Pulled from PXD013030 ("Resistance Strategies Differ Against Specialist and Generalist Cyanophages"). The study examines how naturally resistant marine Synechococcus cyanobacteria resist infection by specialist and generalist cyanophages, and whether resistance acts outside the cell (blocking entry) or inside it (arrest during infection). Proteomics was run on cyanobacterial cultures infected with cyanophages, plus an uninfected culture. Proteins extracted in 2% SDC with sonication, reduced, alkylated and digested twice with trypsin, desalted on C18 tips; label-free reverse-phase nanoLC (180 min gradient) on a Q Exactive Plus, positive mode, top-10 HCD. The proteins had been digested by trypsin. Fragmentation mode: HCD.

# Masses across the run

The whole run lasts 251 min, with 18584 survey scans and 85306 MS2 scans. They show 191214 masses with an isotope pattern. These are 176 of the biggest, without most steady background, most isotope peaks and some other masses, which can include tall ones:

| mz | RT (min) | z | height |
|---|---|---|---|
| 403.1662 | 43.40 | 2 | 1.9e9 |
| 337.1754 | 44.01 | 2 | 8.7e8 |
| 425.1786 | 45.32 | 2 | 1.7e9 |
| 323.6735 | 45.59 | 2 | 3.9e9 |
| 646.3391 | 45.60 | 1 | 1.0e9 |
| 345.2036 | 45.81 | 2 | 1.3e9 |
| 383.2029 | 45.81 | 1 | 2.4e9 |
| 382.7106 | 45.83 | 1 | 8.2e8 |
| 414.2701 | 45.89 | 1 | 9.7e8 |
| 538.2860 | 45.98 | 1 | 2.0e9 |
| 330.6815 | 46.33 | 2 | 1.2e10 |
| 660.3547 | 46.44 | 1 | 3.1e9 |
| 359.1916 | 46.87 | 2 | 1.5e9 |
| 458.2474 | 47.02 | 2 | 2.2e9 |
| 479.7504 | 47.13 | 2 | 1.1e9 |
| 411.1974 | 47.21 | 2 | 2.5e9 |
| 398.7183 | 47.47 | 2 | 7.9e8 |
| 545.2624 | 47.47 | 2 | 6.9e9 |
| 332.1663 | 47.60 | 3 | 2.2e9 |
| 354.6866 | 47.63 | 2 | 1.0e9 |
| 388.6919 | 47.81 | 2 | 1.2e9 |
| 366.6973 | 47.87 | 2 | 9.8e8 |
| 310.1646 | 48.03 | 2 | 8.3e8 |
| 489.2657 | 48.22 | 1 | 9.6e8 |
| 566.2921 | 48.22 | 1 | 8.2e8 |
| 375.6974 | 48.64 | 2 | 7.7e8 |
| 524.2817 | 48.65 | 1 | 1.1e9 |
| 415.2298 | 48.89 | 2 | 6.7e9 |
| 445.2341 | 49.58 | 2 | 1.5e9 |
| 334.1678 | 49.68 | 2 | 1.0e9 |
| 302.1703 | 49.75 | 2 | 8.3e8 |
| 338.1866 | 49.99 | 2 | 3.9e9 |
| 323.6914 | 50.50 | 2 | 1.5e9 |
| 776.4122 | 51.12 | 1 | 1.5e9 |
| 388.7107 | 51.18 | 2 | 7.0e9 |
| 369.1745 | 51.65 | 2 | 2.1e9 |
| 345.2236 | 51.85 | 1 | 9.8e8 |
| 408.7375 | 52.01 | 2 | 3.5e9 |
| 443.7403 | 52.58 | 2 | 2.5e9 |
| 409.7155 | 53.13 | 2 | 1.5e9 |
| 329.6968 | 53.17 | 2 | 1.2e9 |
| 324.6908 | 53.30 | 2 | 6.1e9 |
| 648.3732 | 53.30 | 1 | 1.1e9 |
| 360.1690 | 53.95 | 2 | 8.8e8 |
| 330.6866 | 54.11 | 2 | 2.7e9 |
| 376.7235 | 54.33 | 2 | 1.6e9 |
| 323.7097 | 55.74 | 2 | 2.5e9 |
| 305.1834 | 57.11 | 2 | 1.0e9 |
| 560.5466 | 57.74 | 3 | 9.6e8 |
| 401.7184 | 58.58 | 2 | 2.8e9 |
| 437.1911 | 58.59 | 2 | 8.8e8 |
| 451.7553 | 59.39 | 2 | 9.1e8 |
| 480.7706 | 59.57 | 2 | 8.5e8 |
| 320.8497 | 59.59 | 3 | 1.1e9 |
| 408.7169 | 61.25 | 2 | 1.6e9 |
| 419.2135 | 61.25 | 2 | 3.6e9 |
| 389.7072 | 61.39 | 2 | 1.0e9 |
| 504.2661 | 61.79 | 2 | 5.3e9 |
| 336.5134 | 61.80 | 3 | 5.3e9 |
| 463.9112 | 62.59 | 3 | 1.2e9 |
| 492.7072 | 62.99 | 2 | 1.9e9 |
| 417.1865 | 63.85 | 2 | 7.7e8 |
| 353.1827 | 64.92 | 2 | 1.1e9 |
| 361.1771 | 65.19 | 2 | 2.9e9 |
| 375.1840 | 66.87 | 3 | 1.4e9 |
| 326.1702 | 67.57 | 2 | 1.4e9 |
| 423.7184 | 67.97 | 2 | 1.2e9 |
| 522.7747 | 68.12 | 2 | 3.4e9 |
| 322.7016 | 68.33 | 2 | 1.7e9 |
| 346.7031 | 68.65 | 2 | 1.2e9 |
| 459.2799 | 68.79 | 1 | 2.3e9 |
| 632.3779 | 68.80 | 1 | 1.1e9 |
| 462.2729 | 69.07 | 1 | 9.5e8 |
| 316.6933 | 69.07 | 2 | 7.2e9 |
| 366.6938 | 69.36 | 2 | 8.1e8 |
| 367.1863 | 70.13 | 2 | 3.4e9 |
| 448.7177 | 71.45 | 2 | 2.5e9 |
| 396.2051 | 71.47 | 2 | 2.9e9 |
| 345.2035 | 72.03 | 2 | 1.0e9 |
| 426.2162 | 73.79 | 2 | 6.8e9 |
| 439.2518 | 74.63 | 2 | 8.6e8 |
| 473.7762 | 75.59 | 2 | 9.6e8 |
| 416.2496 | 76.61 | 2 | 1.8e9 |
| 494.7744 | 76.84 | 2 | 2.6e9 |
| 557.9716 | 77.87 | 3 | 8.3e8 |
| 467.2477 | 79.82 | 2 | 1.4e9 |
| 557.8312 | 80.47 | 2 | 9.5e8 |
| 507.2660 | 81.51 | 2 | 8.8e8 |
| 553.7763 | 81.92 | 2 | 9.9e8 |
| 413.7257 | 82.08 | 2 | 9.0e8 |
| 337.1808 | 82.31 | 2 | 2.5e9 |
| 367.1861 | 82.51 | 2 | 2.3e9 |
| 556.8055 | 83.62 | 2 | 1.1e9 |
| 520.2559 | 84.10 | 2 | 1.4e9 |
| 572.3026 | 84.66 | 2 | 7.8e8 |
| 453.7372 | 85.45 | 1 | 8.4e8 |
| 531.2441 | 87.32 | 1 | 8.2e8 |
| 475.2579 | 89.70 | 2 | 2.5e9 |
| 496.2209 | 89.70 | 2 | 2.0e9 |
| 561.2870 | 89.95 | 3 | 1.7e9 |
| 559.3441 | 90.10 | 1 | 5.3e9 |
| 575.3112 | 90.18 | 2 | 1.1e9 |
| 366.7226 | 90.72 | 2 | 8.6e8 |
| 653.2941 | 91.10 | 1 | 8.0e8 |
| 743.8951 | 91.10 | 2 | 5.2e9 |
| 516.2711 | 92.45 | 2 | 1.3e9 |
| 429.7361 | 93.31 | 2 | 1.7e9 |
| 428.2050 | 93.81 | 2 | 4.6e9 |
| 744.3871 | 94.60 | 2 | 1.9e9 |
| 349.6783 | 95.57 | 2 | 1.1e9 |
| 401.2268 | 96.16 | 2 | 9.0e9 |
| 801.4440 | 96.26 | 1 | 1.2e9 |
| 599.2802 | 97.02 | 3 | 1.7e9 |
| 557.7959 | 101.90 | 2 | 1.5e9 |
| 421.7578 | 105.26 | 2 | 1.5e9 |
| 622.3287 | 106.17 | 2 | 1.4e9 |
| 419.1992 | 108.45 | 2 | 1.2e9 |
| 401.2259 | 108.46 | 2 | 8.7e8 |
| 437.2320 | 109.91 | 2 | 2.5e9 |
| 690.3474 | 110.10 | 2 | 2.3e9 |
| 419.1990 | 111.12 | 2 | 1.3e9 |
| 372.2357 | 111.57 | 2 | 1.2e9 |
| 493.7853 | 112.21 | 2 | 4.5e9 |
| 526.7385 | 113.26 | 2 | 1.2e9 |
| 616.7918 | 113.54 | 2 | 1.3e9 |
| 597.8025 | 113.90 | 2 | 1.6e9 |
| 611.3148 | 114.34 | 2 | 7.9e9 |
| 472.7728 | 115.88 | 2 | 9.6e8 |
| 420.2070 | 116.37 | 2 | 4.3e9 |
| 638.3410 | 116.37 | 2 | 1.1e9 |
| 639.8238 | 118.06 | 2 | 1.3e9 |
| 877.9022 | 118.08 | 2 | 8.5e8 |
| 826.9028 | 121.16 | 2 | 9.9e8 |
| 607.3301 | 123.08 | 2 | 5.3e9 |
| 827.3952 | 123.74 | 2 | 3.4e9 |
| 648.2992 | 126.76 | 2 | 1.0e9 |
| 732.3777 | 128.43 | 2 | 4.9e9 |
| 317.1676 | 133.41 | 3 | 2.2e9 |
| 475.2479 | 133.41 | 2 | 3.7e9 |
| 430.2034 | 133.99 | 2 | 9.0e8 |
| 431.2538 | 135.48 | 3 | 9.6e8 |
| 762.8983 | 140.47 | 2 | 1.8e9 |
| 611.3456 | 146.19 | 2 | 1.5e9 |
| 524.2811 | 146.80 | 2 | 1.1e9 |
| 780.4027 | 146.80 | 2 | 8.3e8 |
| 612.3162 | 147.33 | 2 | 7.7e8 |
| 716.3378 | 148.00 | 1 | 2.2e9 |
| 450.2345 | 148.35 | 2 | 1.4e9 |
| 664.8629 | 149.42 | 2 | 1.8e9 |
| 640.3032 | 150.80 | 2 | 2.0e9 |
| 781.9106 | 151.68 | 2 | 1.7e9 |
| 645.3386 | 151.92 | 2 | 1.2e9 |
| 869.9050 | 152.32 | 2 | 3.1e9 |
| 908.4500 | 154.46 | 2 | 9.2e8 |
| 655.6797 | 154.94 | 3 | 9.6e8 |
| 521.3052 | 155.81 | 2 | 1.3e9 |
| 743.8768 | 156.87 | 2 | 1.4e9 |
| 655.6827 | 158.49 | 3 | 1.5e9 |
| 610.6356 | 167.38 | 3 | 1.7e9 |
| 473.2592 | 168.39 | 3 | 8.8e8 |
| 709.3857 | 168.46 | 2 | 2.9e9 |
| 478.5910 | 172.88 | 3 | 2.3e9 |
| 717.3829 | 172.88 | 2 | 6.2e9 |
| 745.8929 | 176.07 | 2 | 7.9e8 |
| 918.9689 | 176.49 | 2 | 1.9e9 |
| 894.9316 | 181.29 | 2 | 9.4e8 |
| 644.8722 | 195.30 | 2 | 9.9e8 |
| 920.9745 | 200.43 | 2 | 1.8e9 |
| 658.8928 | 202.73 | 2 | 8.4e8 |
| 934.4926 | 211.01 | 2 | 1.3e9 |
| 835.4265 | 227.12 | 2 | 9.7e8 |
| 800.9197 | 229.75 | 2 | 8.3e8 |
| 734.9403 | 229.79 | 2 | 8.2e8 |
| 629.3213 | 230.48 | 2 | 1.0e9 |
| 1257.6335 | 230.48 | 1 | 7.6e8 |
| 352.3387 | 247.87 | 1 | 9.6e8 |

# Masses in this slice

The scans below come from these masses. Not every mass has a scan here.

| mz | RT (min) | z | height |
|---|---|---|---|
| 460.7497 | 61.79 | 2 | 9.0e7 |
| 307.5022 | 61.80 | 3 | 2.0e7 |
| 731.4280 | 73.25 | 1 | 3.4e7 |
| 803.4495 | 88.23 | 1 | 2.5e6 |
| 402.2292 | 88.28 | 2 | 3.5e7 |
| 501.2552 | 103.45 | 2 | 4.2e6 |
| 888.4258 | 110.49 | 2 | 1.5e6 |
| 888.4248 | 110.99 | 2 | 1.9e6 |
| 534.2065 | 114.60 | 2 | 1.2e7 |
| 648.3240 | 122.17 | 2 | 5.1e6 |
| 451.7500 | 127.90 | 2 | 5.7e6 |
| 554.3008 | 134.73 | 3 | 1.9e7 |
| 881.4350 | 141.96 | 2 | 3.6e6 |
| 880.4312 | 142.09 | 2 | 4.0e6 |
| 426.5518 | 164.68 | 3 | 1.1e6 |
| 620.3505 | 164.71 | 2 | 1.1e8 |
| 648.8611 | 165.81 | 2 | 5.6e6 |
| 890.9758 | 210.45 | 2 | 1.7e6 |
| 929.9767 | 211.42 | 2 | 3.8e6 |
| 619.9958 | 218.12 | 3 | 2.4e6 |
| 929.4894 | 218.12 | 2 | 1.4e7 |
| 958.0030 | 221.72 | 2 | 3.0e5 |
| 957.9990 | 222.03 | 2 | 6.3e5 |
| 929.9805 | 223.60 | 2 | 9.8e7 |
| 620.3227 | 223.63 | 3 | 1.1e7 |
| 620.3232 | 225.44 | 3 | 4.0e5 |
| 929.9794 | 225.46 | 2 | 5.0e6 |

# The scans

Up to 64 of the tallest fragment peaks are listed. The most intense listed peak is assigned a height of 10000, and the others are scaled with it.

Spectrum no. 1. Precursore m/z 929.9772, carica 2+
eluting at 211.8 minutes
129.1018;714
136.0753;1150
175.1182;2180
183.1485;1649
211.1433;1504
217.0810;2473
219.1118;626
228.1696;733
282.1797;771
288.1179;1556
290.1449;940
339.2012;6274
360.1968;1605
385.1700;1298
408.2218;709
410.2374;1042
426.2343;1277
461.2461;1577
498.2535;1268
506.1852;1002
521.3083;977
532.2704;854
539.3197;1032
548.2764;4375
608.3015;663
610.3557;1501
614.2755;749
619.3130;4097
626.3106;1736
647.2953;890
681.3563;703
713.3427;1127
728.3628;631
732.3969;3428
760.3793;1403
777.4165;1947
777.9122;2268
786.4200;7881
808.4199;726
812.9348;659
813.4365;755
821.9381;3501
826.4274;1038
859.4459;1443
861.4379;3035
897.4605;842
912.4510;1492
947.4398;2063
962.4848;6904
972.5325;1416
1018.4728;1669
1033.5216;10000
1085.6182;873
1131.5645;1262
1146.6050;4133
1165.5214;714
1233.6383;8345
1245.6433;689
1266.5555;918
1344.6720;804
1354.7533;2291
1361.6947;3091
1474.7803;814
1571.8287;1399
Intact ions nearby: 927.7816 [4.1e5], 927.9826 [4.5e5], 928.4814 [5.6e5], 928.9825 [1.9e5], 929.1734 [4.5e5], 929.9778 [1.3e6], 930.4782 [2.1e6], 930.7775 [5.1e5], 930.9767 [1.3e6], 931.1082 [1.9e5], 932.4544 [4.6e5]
Interpreted peaks: y1 = 175.1182, y4 = 532.2704, y5 = 647.2953, y6 = 760.3793, y7 = 859.4459, y8 = 972.5325, y9 = 1085.6182, y12 = 1354.7533, b2 = 219.1118
Proposed peptides:
1) FANGDPTALLVIDN[Deamidated]ELR	probable, 85%

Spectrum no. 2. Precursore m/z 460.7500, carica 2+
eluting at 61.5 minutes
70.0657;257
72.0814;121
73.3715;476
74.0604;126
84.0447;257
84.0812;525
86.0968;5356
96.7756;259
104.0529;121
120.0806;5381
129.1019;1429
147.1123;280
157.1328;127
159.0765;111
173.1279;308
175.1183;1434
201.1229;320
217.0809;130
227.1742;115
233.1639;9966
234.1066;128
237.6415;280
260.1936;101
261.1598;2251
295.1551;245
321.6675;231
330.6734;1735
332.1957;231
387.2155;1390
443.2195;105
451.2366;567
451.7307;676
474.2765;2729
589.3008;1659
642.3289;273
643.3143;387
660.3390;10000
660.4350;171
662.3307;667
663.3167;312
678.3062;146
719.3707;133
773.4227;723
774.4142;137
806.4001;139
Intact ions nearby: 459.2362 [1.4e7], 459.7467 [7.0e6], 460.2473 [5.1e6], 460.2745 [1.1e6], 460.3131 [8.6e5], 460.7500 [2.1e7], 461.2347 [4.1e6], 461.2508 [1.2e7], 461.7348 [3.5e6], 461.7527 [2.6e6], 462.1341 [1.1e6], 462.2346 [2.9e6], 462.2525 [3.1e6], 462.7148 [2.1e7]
Interpreted peaks: y1 = 175.1183, y4 = 474.2765, y4^2+ = 237.6415, y5 = 589.3008, y5^2+ = 295.1551, y6 = 660.3390, y6^2+ = 330.6734, y7 = 773.4227, y7^2+ = 387.2155, b2 = 261.1598, b3 = 332.1957, y6-H2O = 642.3289, y6-NH3 = 643.3143, y6-H2O^2+ = 321.6675, a2 = 233.1639, K-NH3 immonium = 84.0812, L/I immonium = 86.0968, F immonium = 120.0806
Proposed peptides:
1) FIADGNKR	secure, 98%

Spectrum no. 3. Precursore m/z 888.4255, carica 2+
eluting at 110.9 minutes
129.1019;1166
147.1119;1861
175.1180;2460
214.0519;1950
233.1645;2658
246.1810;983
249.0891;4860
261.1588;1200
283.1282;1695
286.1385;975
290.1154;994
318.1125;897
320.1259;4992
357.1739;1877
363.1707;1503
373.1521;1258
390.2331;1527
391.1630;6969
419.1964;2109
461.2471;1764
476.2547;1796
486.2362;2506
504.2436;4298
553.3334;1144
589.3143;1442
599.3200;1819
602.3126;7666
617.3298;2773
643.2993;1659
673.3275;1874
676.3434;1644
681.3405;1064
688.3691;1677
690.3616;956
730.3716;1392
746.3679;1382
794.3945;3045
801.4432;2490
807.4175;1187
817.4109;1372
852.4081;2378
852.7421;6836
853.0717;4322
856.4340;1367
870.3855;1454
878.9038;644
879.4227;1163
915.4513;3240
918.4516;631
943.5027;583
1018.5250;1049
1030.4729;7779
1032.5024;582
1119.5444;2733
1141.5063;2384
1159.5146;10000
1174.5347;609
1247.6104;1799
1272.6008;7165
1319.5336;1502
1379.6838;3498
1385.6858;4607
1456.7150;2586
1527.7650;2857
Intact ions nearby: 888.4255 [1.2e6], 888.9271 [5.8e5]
Interpreted peaks: y1 = 147.1119, y2 = 246.1810, y4 = 390.2331, y6 = 602.3126, y7 = 730.3716, y9 = 915.4513, y10 = 1030.4729, y11 = 1159.5146, y12 = 1272.6008, y13 = 1385.6858, y14 = 1456.7150, y15 = 1527.7650, b2 = 249.0891, b3 = 320.1259, b4 = 391.1630, b5 = 504.2436, b6 = 617.3298, b7 = 746.3679, b11 = 1174.5347, y1-H2O = 129.1019, y11-H2O = 1141.5063, b4-H2O = 373.1521, b5-H2O = 486.2362, b6-CH4SO = 553.3334, b6-H2O = 599.3200, a4 = 363.1707, a5 = 476.2547, precursor-H2O^2+ = 879.4227, int(M[Oxidation]AA) = 290.1154
Proposed peptides:
1) TM[Oxidation]AALLEN[Deamidated]GQQPDGSVK	secure, 99%

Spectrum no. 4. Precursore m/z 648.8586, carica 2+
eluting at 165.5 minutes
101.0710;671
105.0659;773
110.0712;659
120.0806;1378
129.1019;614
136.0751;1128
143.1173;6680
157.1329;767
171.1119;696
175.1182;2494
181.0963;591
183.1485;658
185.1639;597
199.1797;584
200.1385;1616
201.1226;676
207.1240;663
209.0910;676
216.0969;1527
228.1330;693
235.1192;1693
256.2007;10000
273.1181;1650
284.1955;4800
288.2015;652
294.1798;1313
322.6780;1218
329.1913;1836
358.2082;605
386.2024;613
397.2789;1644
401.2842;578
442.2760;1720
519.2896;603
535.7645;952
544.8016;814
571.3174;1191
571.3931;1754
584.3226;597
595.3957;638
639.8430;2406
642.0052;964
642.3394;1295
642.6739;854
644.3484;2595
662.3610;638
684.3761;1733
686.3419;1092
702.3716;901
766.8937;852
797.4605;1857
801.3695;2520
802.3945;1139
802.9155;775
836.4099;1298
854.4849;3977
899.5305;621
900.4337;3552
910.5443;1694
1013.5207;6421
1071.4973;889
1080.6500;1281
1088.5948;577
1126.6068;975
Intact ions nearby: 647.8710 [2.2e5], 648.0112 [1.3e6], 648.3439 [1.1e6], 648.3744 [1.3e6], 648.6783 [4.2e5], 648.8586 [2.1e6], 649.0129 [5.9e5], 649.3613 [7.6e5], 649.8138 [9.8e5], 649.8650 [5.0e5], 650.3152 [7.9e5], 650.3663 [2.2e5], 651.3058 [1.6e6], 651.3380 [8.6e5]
Interpreted peaks: y1 = 175.1182, y2 = 288.2015, y4 = 442.2760, y5 = 571.3174, y6 = 686.3419, y7 = 801.3695, y8 = 900.4337, y9 = 1013.5207, y10 = 1126.6068, b1 = 171.1119, b2 = 284.1955, b3 = 397.2789, a1 = 143.1173, a2 = 256.2007
Proposed peptides:
1) [Carbamidomethyl]-LLLVDDEPGLR	favoured, 80%

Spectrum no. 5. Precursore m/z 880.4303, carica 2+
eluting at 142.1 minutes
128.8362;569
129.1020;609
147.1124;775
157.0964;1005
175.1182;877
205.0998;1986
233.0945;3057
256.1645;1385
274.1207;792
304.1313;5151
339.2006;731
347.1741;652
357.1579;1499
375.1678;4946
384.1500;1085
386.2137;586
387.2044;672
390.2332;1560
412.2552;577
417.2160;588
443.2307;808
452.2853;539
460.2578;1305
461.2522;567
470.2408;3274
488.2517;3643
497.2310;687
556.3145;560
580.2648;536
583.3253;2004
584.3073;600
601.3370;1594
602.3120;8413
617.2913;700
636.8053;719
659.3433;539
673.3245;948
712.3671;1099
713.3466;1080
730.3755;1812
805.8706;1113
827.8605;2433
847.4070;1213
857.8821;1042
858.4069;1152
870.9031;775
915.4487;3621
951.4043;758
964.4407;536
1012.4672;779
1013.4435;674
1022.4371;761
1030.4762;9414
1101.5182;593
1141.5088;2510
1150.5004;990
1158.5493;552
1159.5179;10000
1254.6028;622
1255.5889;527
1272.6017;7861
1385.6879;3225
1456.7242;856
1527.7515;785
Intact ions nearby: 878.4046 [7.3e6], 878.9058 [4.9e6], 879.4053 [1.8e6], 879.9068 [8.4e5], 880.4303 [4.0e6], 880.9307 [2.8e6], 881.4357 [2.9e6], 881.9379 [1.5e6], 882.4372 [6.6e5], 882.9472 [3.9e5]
Compared with scan 3, the neutral mass is about 15.99 Da lighter. Recurring here: that scan's y4, y6, y9, y11, y12, y13, y14 and y15. Moved by the same mass: scan 3's b2 to 233.0945, b3 to 304.1313, b4 to 375.1678, b5 to 488.2517, b6 to 601.3370.
Interpreted peaks: y1 = 147.1124, y4 = 390.2332, y6 = 602.3120, y9 = 915.4487, y11 = 1159.5179, y11^2+ = 580.2648, y12 = 1272.6017, y12^2+ = 636.8053, y13 = 1385.6879, y14 = 1456.7242, y15 = 1527.7515, b2 = 233.0945, b3 = 304.1313, b4 = 375.1678, b5 = 488.2517, b6 = 601.3370, b7 = 730.3755, b10 = 1030.4762, b11 = 1158.5493, b12 = 1255.5889, y1-H2O = 129.1020, y6-H2O = 584.3073, y7-NH3 = 713.3466, b4-H2O = 357.1579, b5-H2O = 470.2408, b6-H2O = 583.3253, b7-H2O = 712.3671, b10-H2O = 1012.4672, b11-NH3 = 1141.5088, a2 = 205.0998, a4 = 347.1741, a5 = 460.2578, int(AAL) = 256.1645, int(MAA) = 274.1207, int(MAAL) = 387.2044
Proposed peptides:
1) TMAALLEN[Deamidated]GQQPDGSVK	secure, 99%

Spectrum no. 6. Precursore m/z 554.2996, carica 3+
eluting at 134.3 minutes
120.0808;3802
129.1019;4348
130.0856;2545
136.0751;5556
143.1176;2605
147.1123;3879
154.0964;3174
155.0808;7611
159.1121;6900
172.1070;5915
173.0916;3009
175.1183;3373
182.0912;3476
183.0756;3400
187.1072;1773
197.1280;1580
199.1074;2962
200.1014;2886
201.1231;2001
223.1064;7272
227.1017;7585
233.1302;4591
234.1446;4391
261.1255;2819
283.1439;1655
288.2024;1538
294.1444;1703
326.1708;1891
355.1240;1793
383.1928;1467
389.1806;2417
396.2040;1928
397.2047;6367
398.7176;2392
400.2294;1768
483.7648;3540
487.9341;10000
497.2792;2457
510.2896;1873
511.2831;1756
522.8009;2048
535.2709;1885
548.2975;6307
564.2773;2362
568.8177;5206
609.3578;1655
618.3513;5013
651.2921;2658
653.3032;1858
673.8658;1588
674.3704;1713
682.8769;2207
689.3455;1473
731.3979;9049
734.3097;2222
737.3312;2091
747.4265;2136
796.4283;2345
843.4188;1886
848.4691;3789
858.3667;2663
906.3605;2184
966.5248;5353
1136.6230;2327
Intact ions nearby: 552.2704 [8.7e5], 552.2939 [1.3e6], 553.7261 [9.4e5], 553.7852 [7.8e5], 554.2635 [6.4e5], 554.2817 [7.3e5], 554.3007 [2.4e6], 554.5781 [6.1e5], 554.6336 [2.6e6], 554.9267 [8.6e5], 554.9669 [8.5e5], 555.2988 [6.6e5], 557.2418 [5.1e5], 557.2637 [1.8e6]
Interpreted peaks: y1 = 147.1123, y2 = 234.1446, y3 = 397.2047, y3^2+ = 199.1074, y4 = 510.2896, y5 = 609.3578, y8 = 966.5248, y8^2+ = 483.7648, y10 = 1136.6230, y10^2+ = 568.8177, y11^2+ = 618.3513, y12^2+ = 682.8769, y13^2+ = 731.3979, y13^3+ = 487.9341, b2 = 200.1014, y1-H2O = 129.1019, y1-NH3 = 130.0856, y12-H2O^2+ = 673.8658, b2-H2O = 182.0912, b2-NH3 = 183.0756, b6-H2O = 564.2773, a2 = 172.1070, precursor-H2O^3+ = 548.2975, int(PE) = 227.1017, int(PEV) = 326.1708, int(PEVG) = 383.1928, Y immonium = 136.0751, y12-H2O^2+ M+1 = 674.3704
Proposed peptides:
1) QAPEVGIGDK[Carbamidomethyl]VLYSK	uncertain, 60%
2) QAPEVGIGD[Carbamidomethyl]KVLYSK	outside chance, 10%
Positional isomers that this scan does not fully resolve.

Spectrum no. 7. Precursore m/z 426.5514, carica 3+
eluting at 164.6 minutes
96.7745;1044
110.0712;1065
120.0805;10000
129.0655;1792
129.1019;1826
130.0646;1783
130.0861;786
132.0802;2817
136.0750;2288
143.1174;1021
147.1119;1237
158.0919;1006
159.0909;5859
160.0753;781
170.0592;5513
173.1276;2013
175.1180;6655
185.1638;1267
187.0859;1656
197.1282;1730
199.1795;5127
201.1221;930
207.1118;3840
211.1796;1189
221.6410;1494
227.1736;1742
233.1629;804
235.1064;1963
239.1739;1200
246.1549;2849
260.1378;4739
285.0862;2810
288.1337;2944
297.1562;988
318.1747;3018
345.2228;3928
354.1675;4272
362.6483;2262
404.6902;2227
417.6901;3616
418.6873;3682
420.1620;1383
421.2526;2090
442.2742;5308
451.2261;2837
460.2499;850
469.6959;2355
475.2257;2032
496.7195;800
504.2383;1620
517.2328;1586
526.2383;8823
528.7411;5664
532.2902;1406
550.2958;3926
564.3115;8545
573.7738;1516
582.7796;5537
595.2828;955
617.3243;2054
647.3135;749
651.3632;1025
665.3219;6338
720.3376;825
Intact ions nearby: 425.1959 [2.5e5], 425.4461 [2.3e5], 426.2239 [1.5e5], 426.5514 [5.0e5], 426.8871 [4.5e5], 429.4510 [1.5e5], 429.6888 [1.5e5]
Interpreted peaks: y1 = 175.1180, y3 = 345.2228, y4 = 442.2742, y4^2+ = 221.6410, y6^2+ = 362.6483, y7^2+ = 420.1620, y8^2+ = 469.6959, y9^2+ = 526.2383, y10^2+ = 582.7796, b2 = 227.1736, y1-NH3 = 158.0919, y9-H2O^2+ = 517.2328, y10-H2O^2+ = 573.7738, a2 = 199.1795
Proposed peptides:
1) LLLVDDEPGLR + a calcium ion in place of two protons (+37.947 Da) (site open)	probable, 90%

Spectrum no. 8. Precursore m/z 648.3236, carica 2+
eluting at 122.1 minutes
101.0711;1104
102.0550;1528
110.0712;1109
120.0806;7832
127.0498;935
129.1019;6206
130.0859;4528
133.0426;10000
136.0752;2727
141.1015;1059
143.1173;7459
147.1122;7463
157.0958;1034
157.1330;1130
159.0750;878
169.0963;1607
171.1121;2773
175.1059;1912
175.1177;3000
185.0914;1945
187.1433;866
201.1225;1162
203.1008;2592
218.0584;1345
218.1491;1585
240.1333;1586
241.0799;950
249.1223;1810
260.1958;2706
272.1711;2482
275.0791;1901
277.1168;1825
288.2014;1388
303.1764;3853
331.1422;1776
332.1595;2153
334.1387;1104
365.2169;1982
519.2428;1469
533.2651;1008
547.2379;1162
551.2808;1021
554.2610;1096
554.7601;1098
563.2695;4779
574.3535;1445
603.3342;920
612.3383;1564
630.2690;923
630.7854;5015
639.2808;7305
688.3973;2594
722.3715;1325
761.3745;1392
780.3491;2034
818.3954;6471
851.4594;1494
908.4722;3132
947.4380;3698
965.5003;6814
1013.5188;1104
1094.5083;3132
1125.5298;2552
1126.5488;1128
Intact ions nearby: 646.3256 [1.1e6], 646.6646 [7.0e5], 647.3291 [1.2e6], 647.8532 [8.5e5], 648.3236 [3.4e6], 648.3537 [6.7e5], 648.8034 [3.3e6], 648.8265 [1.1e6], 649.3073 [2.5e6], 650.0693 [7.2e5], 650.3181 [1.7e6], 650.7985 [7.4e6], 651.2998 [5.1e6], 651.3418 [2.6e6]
Interpreted peaks: y1 = 147.1122, y2 = 260.1958, y5 = 574.3535, y6 = 688.3973, y7 = 851.4594, y8 = 908.4722, y9 = 965.5003, y10 = 1125.5298, y10^2+ = 563.2695, b2 = 171.1121, b3 = 331.1422, y1-H2O = 129.1019, y1-NH3 = 130.0859, y10-H2O^2+ = 554.2610, y10-NH3^2+ = 554.7601, a2 = 143.1173, int(C[Carbamidomethyl]GG) = 275.0791, C(cam) immonium = 133.0426, Y immonium = 136.0752
Proposed peptides:
1) GLC[Carbamidomethyl]GGYNSNIIK	secure, 99%

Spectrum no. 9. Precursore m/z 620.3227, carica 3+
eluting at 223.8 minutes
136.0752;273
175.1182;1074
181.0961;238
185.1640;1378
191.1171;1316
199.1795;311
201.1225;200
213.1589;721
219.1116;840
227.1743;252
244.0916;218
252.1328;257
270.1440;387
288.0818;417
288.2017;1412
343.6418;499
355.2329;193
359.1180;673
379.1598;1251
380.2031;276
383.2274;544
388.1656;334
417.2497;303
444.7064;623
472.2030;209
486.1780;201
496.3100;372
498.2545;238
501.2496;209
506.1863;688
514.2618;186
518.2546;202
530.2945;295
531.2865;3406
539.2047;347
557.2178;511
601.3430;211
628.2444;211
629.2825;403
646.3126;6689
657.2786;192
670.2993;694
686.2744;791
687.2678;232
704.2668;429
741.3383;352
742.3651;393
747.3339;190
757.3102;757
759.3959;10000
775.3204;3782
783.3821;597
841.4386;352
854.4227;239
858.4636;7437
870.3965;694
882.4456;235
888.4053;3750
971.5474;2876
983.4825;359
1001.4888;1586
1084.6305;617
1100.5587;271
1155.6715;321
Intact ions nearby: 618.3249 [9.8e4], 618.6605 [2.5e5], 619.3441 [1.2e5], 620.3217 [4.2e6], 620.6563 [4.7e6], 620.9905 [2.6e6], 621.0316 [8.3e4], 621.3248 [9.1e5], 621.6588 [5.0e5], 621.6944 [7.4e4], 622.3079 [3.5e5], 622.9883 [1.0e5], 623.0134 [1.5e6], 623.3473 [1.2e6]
Interpreted peaks: y1 = 175.1182, y2 = 288.2017, y4 = 531.2865, y5 = 646.3126, y6 = 759.3959, y6^2+ = 380.2031, y7 = 858.4636, y8 = 971.5474, y9 = 1084.6305, y10 = 1155.6715, b2 = 219.1116, b5 = 506.1863, b8 = 775.3204, b9 = 888.4053, b10 = 1001.4888, b11 = 1100.5587, y4-NH3 = 514.2618, y5-NH3 = 629.2825, y6-NH3 = 742.3651, y7-NH3 = 841.4386, b7-H2O = 686.2744, b8-H2O = 757.3102, b9-H2O = 870.3965, b10-H2O = 983.4825, a2 = 191.1171, int(LV-CO) = 185.1640, int(LL-CO) = 199.1795, int(LV) = 213.1589, int(LL) = 227.1743, int(NE) = 244.0916, int(PTA-H2O) = 252.1328, int(PTA) = 270.1440, int(N[Deamidated]GD) = 288.0818, int(DNE) = 359.1180, int(PTAL) = 383.2274, int(IDNE) = 472.2030, int(PTALL) = 496.3100
Proposed peptides:
1) FAN[Deamidated]GDPTALLVIDNELR	probable, 95%

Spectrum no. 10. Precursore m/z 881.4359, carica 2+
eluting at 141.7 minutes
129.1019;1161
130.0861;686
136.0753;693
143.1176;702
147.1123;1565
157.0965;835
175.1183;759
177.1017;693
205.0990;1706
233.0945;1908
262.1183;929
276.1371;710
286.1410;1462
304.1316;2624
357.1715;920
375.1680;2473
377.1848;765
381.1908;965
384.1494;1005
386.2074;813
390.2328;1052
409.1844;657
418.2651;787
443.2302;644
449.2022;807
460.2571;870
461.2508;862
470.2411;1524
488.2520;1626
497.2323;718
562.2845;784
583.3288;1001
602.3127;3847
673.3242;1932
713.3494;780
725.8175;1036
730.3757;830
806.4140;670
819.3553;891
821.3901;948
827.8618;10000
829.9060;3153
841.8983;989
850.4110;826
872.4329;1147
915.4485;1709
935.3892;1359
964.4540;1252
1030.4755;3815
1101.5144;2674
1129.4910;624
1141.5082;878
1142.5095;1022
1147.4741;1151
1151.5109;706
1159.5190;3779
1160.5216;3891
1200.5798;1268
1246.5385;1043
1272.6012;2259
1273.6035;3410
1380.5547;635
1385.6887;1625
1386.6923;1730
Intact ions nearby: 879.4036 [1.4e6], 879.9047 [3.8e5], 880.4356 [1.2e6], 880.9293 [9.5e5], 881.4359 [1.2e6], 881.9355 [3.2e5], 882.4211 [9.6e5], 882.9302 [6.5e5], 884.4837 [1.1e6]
Interpreted peaks: y1 = 147.1123, y4 = 390.2328, y6 = 602.3127, y9 = 915.4485, y11 = 1159.5190, y12 = 1272.6012, y13 = 1385.6887, y16^2+ = 829.9060, b2 = 233.0945, b3 = 304.1316, b4 = 375.1680, b5 = 488.2520, b7 = 730.3757, b10 = 1030.4755, y1-H2O = 129.1019, y1-NH3 = 130.0861, y7-NH3 = 713.3494, y16-NH3^2+ = 821.3901, b5-H2O = 470.2411, b6-H2O = 583.3288, b11-NH3 = 1141.5082, a2 = 205.0990, a3 = 276.1371, a5 = 460.2571, b11-NH3 M+1 = 1142.5095, y11 M+1 = 1160.5216, y12 M+1 = 1273.6035, y13 M+1 = 1386.6923
Proposed peptides:
1) TMAALLEN[Deamidated]GQQPDGSVK picked at isotope +2	probable, 90%

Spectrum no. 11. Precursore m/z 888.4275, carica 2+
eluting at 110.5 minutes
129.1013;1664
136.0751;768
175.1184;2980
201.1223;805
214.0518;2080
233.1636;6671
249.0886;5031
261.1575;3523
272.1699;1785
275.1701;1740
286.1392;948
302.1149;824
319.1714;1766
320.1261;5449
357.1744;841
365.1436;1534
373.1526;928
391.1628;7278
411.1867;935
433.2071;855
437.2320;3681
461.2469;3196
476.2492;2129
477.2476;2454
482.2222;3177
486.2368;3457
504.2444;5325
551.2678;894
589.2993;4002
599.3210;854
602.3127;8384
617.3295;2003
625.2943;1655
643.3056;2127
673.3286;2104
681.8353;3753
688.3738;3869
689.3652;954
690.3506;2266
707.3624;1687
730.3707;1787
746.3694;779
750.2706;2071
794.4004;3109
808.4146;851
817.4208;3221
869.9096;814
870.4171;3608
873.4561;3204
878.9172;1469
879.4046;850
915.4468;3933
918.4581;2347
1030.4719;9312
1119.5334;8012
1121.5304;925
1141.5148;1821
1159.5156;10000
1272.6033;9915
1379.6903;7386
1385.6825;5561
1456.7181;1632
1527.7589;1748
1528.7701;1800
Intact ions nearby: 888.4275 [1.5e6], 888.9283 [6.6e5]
Same precursor as scan 3 and at about the same time. The peaks in common include that scan's y7, y9, y10, y11, y12, y13, y14 and y15.
Interpreted peaks: y6 = 602.3127, y7 = 730.3707, y9 = 915.4468, y10 = 1030.4719, y11 = 1159.5156, y12 = 1272.6033, y13 = 1385.6825, y14 = 1456.7181, y15 = 1527.7589, b2 = 249.0886, b3 = 320.1261, b4 = 391.1628, b5 = 504.2444, b6 = 617.3295, b7 = 746.3694, y1-H2O = 129.1013, y11-H2O = 1141.5148, b3-H2O = 302.1149, b4-H2O = 373.1526, b5-H2O = 486.2368, b6-H2O = 599.3210, a5 = 476.2492, y15 M+1 = 1528.7701
Proposed peptides:
1) TM[Oxidation]AALLEN[Deamidated]GQQPDGSVK	secure, 99%

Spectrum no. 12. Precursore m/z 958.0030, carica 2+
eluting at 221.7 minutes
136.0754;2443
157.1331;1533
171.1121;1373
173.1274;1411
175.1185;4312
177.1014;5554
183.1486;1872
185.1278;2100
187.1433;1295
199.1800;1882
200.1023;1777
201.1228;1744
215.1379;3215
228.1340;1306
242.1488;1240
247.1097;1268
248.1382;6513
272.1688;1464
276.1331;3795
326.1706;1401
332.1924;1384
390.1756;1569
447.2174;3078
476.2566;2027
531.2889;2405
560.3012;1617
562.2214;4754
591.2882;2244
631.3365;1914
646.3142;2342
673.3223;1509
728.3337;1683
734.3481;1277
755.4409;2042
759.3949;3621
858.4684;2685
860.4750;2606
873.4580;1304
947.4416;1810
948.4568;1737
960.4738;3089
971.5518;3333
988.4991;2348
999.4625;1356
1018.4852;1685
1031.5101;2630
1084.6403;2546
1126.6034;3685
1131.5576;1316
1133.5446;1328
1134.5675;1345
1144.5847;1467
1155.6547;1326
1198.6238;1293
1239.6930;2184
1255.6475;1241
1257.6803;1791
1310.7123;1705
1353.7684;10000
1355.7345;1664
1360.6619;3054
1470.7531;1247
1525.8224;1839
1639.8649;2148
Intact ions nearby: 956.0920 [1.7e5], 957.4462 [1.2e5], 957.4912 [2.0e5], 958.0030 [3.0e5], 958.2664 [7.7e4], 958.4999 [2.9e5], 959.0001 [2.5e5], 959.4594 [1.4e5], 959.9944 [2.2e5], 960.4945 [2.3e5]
Relative to scan 9, this peptide measures about 56.05 Da heavier. Recurring here: scan 9's y1, y4, y5, y6, y7, y8, y9 and y10. Moved by the same mass: scan 9's b5 to 562.2214.
Interpreted peaks: y1 = 175.1185, y4 = 531.2889, y5 = 646.3142, y6 = 759.3949, y7 = 858.4684, y8 = 971.5518, y9 = 1084.6403, y10 = 1155.6547, y12 = 1353.7684, y14 = 1525.8224, y15 = 1639.8649, b2 = 276.1331, b3 = 390.1756, b5 = 562.2214, y11-NH3 = 1239.6930, a1 = 177.1014, a2 = 248.1382, int(AL-CO) = 157.1331, int(AL) = 185.1278
Proposed peptides:
1) [Carbamidomethyl]-FANGDPTALLVIDNELR	favoured, 75%

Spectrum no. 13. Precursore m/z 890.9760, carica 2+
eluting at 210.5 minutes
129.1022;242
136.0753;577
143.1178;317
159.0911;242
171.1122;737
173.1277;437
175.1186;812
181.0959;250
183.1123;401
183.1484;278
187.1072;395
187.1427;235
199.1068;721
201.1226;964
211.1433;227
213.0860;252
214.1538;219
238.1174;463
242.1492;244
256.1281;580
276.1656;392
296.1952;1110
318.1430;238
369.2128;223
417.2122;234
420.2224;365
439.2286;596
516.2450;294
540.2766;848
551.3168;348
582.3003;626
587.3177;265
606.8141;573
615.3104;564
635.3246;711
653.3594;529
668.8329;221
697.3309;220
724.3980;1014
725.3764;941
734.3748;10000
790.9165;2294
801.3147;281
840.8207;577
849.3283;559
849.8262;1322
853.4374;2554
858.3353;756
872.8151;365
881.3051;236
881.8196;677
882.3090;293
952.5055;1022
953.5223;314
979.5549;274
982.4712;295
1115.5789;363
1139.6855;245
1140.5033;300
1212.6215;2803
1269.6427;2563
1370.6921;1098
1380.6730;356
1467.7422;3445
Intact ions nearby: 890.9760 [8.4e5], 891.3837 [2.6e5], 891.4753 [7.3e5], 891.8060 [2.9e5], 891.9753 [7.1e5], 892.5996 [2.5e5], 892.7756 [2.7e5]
Interpreted peaks: y1 = 175.1186, y2 = 276.1656, y3 = 439.2286, y4 = 540.2766, y5 = 653.3594, y6 = 724.3980, y7 = 853.4374, y8 = 952.5055, y9 = 1115.5789, y10 = 1212.6215, y10^2+ = 606.8141, y11 = 1269.6427, y11^2+ = 635.3246, y12 = 1370.6921, y13 = 1467.7422, y13^2+ = 734.3748, y14^2+ = 790.9165, b2 = 201.1226, y13-H2O^2+ = 725.3764, b2-H2O = 183.1123, b3-H2O = 296.1952, b6-H2O = 551.3168, a2 = 173.1277, int(PT-CO) = 171.1122, int(PT-H2O) = 181.0959, int(LP-CO) = 183.1484, int(PT) = 199.1068, int(LP) = 211.1433, int(PTG-H2O) = 238.1174, int(PTG) = 256.1281, int(GPY) = 318.1430, int(LPTG) = 369.2128, int(GPYV) = 417.2122, int(PTGPY) = 516.2450, int(PTGPYV) = 615.3104, Y immonium = 136.0753
Proposed peptides:
1) LSLPTGPYVEALTYTR	secure, 99%

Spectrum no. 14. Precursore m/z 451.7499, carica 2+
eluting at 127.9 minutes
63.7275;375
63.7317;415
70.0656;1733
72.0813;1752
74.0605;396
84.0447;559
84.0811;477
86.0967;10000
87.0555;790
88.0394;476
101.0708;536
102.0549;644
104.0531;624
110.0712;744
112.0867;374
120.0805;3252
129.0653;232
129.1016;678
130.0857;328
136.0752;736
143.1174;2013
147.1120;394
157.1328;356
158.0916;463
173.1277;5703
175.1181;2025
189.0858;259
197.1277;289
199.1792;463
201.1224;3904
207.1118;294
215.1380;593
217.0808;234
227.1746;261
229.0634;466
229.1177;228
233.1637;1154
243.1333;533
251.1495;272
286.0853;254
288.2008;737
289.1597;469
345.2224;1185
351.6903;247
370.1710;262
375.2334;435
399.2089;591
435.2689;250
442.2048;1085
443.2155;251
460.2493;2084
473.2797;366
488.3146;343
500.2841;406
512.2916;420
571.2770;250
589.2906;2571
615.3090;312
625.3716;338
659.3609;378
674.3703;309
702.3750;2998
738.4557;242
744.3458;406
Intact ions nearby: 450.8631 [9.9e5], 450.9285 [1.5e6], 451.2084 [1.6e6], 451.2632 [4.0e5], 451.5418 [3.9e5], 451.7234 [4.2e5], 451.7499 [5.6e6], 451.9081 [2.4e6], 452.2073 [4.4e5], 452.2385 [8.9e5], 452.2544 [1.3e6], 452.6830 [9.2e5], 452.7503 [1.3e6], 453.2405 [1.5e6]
Interpreted peaks: y1 = 175.1181, y2 = 288.2008, y3 = 345.2224, y4 = 460.2493, y5 = 589.2906, y6 = 702.3750, y6^2+ = 351.6903, b2 = 201.1224, y1-NH3 = 158.0916, y5-H2O = 571.2770, a2 = 173.1277, int(LL-CO) = 199.1792, int(LE-CO) = 215.1380, int(LL) = 227.1746, int(LE) = 243.1333, E-H2O immonium = 84.0447, L/I immonium = 86.0967, E immonium = 102.0549, R-NH3 immonium = 112.0867
Proposed peptides:
1) SLLEN[Deamidated]GLR	secure, 99%

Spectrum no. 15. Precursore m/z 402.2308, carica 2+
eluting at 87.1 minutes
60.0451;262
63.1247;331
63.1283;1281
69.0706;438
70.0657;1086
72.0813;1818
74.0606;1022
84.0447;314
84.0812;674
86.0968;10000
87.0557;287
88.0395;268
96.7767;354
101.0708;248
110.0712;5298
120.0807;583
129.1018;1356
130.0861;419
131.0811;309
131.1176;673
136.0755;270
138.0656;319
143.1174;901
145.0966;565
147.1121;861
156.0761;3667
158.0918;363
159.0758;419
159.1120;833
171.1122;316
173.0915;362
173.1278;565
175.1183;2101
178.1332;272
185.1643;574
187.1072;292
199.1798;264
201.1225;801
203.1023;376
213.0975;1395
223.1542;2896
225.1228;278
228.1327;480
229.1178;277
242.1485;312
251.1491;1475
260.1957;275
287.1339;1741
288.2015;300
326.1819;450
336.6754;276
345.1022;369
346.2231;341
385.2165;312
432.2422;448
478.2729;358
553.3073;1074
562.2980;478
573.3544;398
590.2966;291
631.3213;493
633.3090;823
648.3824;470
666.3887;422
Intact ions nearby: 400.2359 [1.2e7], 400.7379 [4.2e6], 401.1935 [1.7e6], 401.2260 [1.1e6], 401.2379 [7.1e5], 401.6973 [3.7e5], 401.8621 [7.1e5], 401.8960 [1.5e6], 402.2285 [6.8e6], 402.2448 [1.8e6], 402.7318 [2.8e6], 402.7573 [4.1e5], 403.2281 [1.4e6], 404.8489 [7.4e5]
Interpreted peaks: y1 = 156.0761, y2 = 213.0975, y3 = 326.1819, y5 = 553.3073, y6 = 666.3887, b2 = 251.1491, b4 = 478.2729, b6 = 648.3824, y1-H2O = 138.0656, b3-H2O = 346.2231, b5-H2O = 573.3544, a2 = 223.1542, int(LG-CO) = 143.1174, int(LG) = 171.1122, int(LN) = 228.1327, L/I immonium = 86.0968, N immonium = 87.0557, H immonium = 110.0712
Proposed peptides:
1) HILNLGH	probable, 95%

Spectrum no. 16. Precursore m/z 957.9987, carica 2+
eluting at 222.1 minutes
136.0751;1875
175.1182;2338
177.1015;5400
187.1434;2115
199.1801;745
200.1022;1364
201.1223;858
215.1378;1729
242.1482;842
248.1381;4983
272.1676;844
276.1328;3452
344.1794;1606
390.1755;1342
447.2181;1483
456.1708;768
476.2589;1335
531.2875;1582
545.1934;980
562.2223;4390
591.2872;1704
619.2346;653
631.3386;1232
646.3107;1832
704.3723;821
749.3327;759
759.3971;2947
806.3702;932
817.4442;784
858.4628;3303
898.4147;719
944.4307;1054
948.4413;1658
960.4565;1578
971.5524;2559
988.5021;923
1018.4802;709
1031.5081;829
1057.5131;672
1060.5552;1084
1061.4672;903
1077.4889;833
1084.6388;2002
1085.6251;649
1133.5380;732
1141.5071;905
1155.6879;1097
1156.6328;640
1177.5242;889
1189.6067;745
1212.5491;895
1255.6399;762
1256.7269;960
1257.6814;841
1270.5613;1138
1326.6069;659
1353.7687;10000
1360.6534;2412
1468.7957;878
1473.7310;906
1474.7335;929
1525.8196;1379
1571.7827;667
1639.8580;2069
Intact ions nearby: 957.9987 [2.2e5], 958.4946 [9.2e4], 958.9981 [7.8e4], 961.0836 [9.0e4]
Against scan 9, this peptide measures about 56.04 Da heavier. Recurring here: scan 9's y1, y4, y5, y6, y7, y8 and y9. Moved by the same mass: scan 9's b5 to 562.2223, b9 to 944.4307, b10 to 1057.5131.
Interpreted peaks: y1 = 175.1182, y4 = 531.2875, y5 = 646.3107, y6 = 759.3971, y7 = 858.4628, y8 = 971.5524, y9 = 1084.6388, y11 = 1256.7269, y12 = 1353.7687, y13 = 1468.7957, y14 = 1525.8196, y15 = 1639.8580, b2 = 276.1328, b3 = 390.1755, b5 = 562.2223, b9 = 944.4307, b10 = 1057.5131, b5-NH3 = 545.1934, a1 = 177.1015, a2 = 248.1381
Proposed peptides:
1) [Carbamidomethyl]-FANGDPTALLVIDNELR	favoured, 70%

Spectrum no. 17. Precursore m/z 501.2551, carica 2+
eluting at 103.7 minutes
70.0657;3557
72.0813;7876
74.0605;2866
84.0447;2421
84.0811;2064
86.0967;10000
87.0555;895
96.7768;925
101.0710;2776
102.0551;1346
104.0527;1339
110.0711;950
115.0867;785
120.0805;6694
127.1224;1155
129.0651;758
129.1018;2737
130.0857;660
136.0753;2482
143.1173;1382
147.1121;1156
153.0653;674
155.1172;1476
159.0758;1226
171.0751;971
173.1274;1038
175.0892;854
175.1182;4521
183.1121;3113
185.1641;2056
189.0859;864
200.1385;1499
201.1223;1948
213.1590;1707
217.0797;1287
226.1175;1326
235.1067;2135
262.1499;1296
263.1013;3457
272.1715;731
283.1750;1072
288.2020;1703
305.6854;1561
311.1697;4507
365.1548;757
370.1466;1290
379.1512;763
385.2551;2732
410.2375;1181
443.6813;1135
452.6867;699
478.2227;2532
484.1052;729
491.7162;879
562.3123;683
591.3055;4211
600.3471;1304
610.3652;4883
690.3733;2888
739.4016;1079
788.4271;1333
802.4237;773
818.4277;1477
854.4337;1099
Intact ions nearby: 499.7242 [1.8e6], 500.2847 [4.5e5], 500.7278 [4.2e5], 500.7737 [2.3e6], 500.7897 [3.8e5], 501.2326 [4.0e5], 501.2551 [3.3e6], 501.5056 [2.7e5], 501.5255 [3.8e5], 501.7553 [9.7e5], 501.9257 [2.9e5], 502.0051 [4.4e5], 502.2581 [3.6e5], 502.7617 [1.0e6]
Interpreted peaks: y1 = 175.1182, y2 = 288.2020, y3 = 385.2551, y5 = 610.3652, y5^2+ = 305.6854, y6 = 739.4016, y7 = 854.4337, b2 = 263.1013, a2 = 235.1067, P immonium = 70.0657, E-H2O immonium = 84.0447, L/I immonium = 86.0967, Q immonium = 101.0710, E immonium = 102.0551, F immonium = 120.0805
Proposed peptides:
1) FDEPQPLR	secure, 99%

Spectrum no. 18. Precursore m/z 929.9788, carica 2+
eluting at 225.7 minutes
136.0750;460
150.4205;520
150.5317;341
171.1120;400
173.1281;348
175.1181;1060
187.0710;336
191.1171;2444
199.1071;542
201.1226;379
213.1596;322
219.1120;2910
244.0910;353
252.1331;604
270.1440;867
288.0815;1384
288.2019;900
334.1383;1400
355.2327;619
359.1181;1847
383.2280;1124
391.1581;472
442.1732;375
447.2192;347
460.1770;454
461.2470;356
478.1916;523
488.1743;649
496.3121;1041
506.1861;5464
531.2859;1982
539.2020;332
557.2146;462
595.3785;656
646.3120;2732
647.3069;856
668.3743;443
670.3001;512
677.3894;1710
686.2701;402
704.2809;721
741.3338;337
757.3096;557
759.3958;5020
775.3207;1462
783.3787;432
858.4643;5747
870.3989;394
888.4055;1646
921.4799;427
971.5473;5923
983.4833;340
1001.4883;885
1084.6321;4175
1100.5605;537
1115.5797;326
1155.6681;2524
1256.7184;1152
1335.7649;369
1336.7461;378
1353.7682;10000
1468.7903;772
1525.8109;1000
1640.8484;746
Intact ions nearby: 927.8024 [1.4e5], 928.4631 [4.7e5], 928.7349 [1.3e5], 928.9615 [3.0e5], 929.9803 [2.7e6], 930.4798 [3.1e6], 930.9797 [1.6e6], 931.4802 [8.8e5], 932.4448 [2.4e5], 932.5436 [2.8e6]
The same neutral mass as scan 9, in a different charge state, but 2 min later. The peaks in common include scan 9's y2, y4, y5, y6, y7, y8, y9 and y10.
Interpreted peaks: y1 = 175.1181, y2 = 288.2019, y4 = 531.2859, y5 = 646.3120, y6 = 759.3958, y7 = 858.4643, y8 = 971.5473, y9 = 1084.6321, y10 = 1155.6681, y11 = 1256.7184, y12 = 1353.7682, y12^2+ = 677.3894, y13 = 1468.7903, y14 = 1525.8109, y15 = 1640.8484, b2 = 219.1120, b3 = 334.1383, b4 = 391.1581, b5 = 506.1861, b7 = 704.2809, b8 = 775.3207, b9 = 888.4055, b10 = 1001.4883, b11 = 1100.5605, y12-H2O = 1335.7649, y12-NH3 = 1336.7461, b5-H2O = 488.1743, b7-H2O = 686.2701, b8-H2O = 757.3096, b9-H2O = 870.3989, b10-H2O = 983.4833, a2 = 191.1171, a5 = 478.1916, int(PT-CO) = 171.1120, int(AN[Deamidated]) = 187.0710, int(PT) = 199.1071, int(LV) = 213.1596, int(NE) = 244.0910, int(PTA-H2O) = 252.1331, int(PTA) = 270.1440, int(N[Deamidated]GD) = 288.0815, int(DNE) = 359.1181, int(PTAL) = 383.2280, int(PTALL) = 496.3121, int(PTALLV) = 595.3785
Proposed peptides:
1) FAN[Deamidated]GDPTALLVIDNELR	secure, 99%

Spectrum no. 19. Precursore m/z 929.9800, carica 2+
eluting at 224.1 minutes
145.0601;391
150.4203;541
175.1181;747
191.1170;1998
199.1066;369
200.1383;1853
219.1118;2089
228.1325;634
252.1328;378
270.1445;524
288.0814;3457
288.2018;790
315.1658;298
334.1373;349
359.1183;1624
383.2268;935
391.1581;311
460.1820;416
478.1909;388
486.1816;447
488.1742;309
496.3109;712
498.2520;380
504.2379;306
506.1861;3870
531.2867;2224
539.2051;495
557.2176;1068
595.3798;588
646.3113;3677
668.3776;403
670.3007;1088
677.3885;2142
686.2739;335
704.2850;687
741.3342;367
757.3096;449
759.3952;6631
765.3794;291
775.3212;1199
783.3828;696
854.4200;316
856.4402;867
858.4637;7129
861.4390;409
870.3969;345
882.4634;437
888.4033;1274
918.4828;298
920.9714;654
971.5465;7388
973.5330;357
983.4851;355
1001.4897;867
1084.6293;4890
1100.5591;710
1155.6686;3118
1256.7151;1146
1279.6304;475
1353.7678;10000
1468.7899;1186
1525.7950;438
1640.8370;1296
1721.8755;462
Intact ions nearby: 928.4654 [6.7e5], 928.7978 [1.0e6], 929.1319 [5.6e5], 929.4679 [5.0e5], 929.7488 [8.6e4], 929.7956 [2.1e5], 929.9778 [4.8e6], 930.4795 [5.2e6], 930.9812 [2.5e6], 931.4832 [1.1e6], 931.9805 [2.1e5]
Same neutral mass as scan 9, in a different charge state and at about the same time. The peaks in common include scan 9's y2, y4, y5, y6, y7, y8, y9 and y10.
Interpreted peaks: y1 = 175.1181, y2 = 288.2018, y4 = 531.2867, y5 = 646.3113, y6 = 759.3952, y7 = 858.4637, y8 = 971.5465, y9 = 1084.6293, y10 = 1155.6686, y11 = 1256.7151, y12 = 1353.7678, y12^2+ = 677.3885, y13 = 1468.7899, y15 = 1640.8370, y16^2+ = 856.4402, b2 = 219.1118, b3 = 334.1373, b4 = 391.1581, b5 = 506.1861, b7 = 704.2850, b8 = 775.3212, b9 = 888.4033, b10 = 1001.4897, b11 = 1100.5591, y12-H2O^2+ = 668.3776, b5-H2O = 488.1742, b7-H2O = 686.2739, b8-H2O = 757.3096, b9-H2O = 870.3969, b10-H2O = 983.4851, a2 = 191.1170, a5 = 478.1909, precursor-H2O^2+ = 920.9714, int(PT) = 199.1066, int(PTA-H2O) = 252.1328, int(PTA) = 270.1445, int(N[Deamidated]GD) = 288.0814, int(DNE) = 359.1183, int(PTAL) = 383.2268, int(PTALL) = 496.3109, int(PTALLV) = 595.3798
Proposed peptides:
1) FAN[Deamidated]GDPTALLVIDNELR	secure, 99%

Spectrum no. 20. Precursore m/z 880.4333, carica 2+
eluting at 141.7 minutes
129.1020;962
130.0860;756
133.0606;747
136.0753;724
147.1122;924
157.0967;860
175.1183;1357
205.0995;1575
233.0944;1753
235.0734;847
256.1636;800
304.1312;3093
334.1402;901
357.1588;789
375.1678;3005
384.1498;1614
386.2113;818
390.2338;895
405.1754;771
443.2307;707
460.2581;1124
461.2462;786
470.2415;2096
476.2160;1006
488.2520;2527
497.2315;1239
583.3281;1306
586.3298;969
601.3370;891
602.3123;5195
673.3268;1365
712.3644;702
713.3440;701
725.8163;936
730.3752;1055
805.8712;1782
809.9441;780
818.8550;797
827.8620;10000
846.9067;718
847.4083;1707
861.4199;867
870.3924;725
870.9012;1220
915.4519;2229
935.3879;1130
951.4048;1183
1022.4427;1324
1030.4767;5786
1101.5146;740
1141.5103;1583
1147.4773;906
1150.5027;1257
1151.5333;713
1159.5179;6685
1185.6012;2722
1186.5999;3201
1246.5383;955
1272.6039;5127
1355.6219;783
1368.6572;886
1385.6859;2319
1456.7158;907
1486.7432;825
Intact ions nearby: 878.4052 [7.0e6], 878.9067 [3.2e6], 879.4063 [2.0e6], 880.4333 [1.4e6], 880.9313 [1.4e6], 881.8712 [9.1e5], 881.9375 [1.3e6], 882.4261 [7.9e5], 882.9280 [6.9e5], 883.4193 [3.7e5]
Same precursor as scan 5 and at about the same time. The peaks in common include that scan's y1, y4, y6, y9, y11, y12, y13 and y14.
Interpreted peaks: y1 = 147.1122, y4 = 390.2338, y6 = 602.3123, y9 = 915.4519, y11 = 1159.5179, y12 = 1272.6039, y13 = 1385.6859, y14 = 1456.7158, b2 = 233.0944, b3 = 304.1312, b4 = 375.1678, b5 = 488.2520, b6 = 601.3370, b7 = 730.3752, b10 = 1030.4767, y1-H2O = 129.1020, y1-NH3 = 130.0860, y7-NH3 = 713.3440, y13-NH3 = 1368.6572, b4-H2O = 357.1588, b5-H2O = 470.2415, b6-H2O = 583.3281, b7-H2O = 712.3644, b11-NH3 = 1141.5103, a2 = 205.0995, a5 = 460.2581, int(AAL) = 256.1636
Proposed peptides:
1) TMAALLEN[Deamidated]GQQPDGSVK	secure, 99%

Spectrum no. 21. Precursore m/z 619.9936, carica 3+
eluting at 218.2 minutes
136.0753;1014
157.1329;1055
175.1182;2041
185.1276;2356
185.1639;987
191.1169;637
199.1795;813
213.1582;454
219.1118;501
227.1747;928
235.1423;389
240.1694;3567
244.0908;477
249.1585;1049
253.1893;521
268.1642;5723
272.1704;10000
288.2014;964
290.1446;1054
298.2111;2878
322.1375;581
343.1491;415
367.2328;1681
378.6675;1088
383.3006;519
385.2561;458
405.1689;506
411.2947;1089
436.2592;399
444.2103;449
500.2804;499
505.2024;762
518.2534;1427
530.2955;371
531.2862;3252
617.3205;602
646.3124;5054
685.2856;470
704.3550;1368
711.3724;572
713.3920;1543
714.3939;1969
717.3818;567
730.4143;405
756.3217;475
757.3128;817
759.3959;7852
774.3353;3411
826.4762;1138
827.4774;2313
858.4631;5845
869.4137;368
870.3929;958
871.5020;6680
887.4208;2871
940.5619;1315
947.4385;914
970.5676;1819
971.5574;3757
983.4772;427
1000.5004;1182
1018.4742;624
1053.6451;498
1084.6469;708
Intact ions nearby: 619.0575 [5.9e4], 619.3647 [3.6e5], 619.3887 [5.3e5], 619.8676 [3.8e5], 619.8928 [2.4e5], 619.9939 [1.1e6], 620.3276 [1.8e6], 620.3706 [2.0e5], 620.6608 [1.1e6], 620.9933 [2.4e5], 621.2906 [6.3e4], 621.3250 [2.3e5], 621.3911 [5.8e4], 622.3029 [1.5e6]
Against scan 1, this peptide measures about 0.98 Da lighter. Shared peaks include scan 1's b2 and y1. Shifted by that mass: scan 1's y4 to 531.2862, y5 to 646.3124, y6 to 759.3959, y7 to 858.4631.
Interpreted peaks: y1 = 175.1182, y2 = 288.2014, y4 = 531.2862, y5 = 646.3124, y6 = 759.3959, y7 = 858.4631, b2 = 219.1118, b5 = 505.2024, b8 = 774.3353, b9 = 887.4208, b10 = 1000.5004, b7-H2O = 685.2856, b8-H2O = 756.3217, b8-NH3 = 757.3128, b9-H2O = 869.4137, b9-NH3 = 870.3929, b10-NH3 = 983.4772, a2 = 191.1169
Proposed peptides:
1) FANGDPTALLVIDNELR	secure, 99%
Further peaks fit a co-eluting peptide: LALLLNVIDPR (2+), giving b2 = 185.1276, y2 = 272.1704, b3 = 298.2111, b4 = 411.2947, y4 = 500.2804, y6 = 713.3920, y7 = 826.4762

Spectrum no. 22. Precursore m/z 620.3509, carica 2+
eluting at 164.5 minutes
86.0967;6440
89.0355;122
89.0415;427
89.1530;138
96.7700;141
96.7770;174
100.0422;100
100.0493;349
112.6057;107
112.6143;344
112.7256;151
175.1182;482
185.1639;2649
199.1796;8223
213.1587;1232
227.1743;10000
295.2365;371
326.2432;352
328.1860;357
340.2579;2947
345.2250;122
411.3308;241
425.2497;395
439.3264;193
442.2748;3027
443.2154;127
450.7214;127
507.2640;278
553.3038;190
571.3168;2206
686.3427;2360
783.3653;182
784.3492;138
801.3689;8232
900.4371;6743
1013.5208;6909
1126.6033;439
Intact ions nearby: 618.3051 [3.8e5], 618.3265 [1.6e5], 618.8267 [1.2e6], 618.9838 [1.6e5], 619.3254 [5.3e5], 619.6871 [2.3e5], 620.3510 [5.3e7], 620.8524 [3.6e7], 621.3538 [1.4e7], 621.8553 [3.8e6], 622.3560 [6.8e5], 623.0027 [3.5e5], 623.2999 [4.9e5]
Relative to scan 7, the neutral mass is about 37.95 Da lighter. Recurring here: scan 7's b2, y1, y3 and y4. Moved by the same mass, divided by the ion's charge: scan 7's y8^2+ to 450.7214, y9^2+ to 507.2640.
Interpreted peaks: y1 = 175.1182, y3 = 345.2250, y4 = 442.2748, y5 = 571.3168, y6 = 686.3427, y7 = 801.3689, y8 = 900.4371, y8^2+ = 450.7214, y9 = 1013.5208, y9^2+ = 507.2640, y10 = 1126.6033, b2 = 227.1743, b3 = 340.2579, b4 = 439.3264, y4-NH3 = 425.2497, y5-H2O = 553.3038, y7-H2O = 783.3653, y7-NH3 = 784.3492, a2 = 199.1796, a4 = 411.3308, int(LV-CO) = 185.1639, int(LV) = 213.1587, int(LLV) = 326.2432, int(LVD) = 328.1860, L/I immonium = 86.0967
Proposed peptides:
1) LLLVDDEPGLR	secure, 99%

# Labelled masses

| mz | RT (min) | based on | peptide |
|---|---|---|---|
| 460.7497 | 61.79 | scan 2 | FIADGNKR |
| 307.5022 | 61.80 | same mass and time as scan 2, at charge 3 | FIADGNKR |
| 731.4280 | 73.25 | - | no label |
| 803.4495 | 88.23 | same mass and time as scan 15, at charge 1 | HILNLGH |
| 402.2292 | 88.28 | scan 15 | HILNLGH |
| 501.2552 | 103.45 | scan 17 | FDEPQPLR |
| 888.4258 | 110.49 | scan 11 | TM[Oxidation]AALLEN[Deamidated]GQQPDGSVK |
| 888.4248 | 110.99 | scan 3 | TM[Oxidation]AALLEN[Deamidated]GQQPDGSVK |
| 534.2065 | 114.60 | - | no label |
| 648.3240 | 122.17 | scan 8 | GLC[Carbamidomethyl]GGYNSNIIK |
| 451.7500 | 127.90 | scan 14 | SLLEN[Deamidated]GLR |
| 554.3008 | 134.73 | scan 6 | QAPEVGIGDK[Carbamidomethyl]VLYSK (uncertain) |
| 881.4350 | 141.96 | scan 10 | TMAALLEN[Deamidated]GQQPDGSVK picked at isotope +2 |
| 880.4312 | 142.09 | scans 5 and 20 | TMAALLEN[Deamidated]GQQPDGSVK |
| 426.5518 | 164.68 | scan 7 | LLLVDDEPGLR + a calcium ion in place of two protons (+37.947 Da) (site open) |
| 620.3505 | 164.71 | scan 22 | LLLVDDEPGLR |
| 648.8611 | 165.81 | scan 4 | [Carbamidomethyl]-LLLVDDEPGLR (uncertain) |
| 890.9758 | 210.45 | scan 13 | LSLPTGPYVEALTYTR |
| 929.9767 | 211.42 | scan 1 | FANGDPTALLVIDN[Deamidated]ELR |
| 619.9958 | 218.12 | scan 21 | FANGDPTALLVIDNELR |
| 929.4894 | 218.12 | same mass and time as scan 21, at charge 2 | FANGDPTALLVIDNELR |
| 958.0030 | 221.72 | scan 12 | [Carbamidomethyl]-FANGDPTALLVIDNELR (uncertain) |
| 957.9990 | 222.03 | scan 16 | [Carbamidomethyl]-FANGDPTALLVIDNELR (uncertain) |
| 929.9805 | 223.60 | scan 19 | FAN[Deamidated]GDPTALLVIDNELR |
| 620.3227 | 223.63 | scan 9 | FAN[Deamidated]GDPTALLVIDNELR |
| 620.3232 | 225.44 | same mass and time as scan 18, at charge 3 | FAN[Deamidated]GDPTALLVIDNELR |
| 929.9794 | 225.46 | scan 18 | FAN[Deamidated]GDPTALLVIDNELR |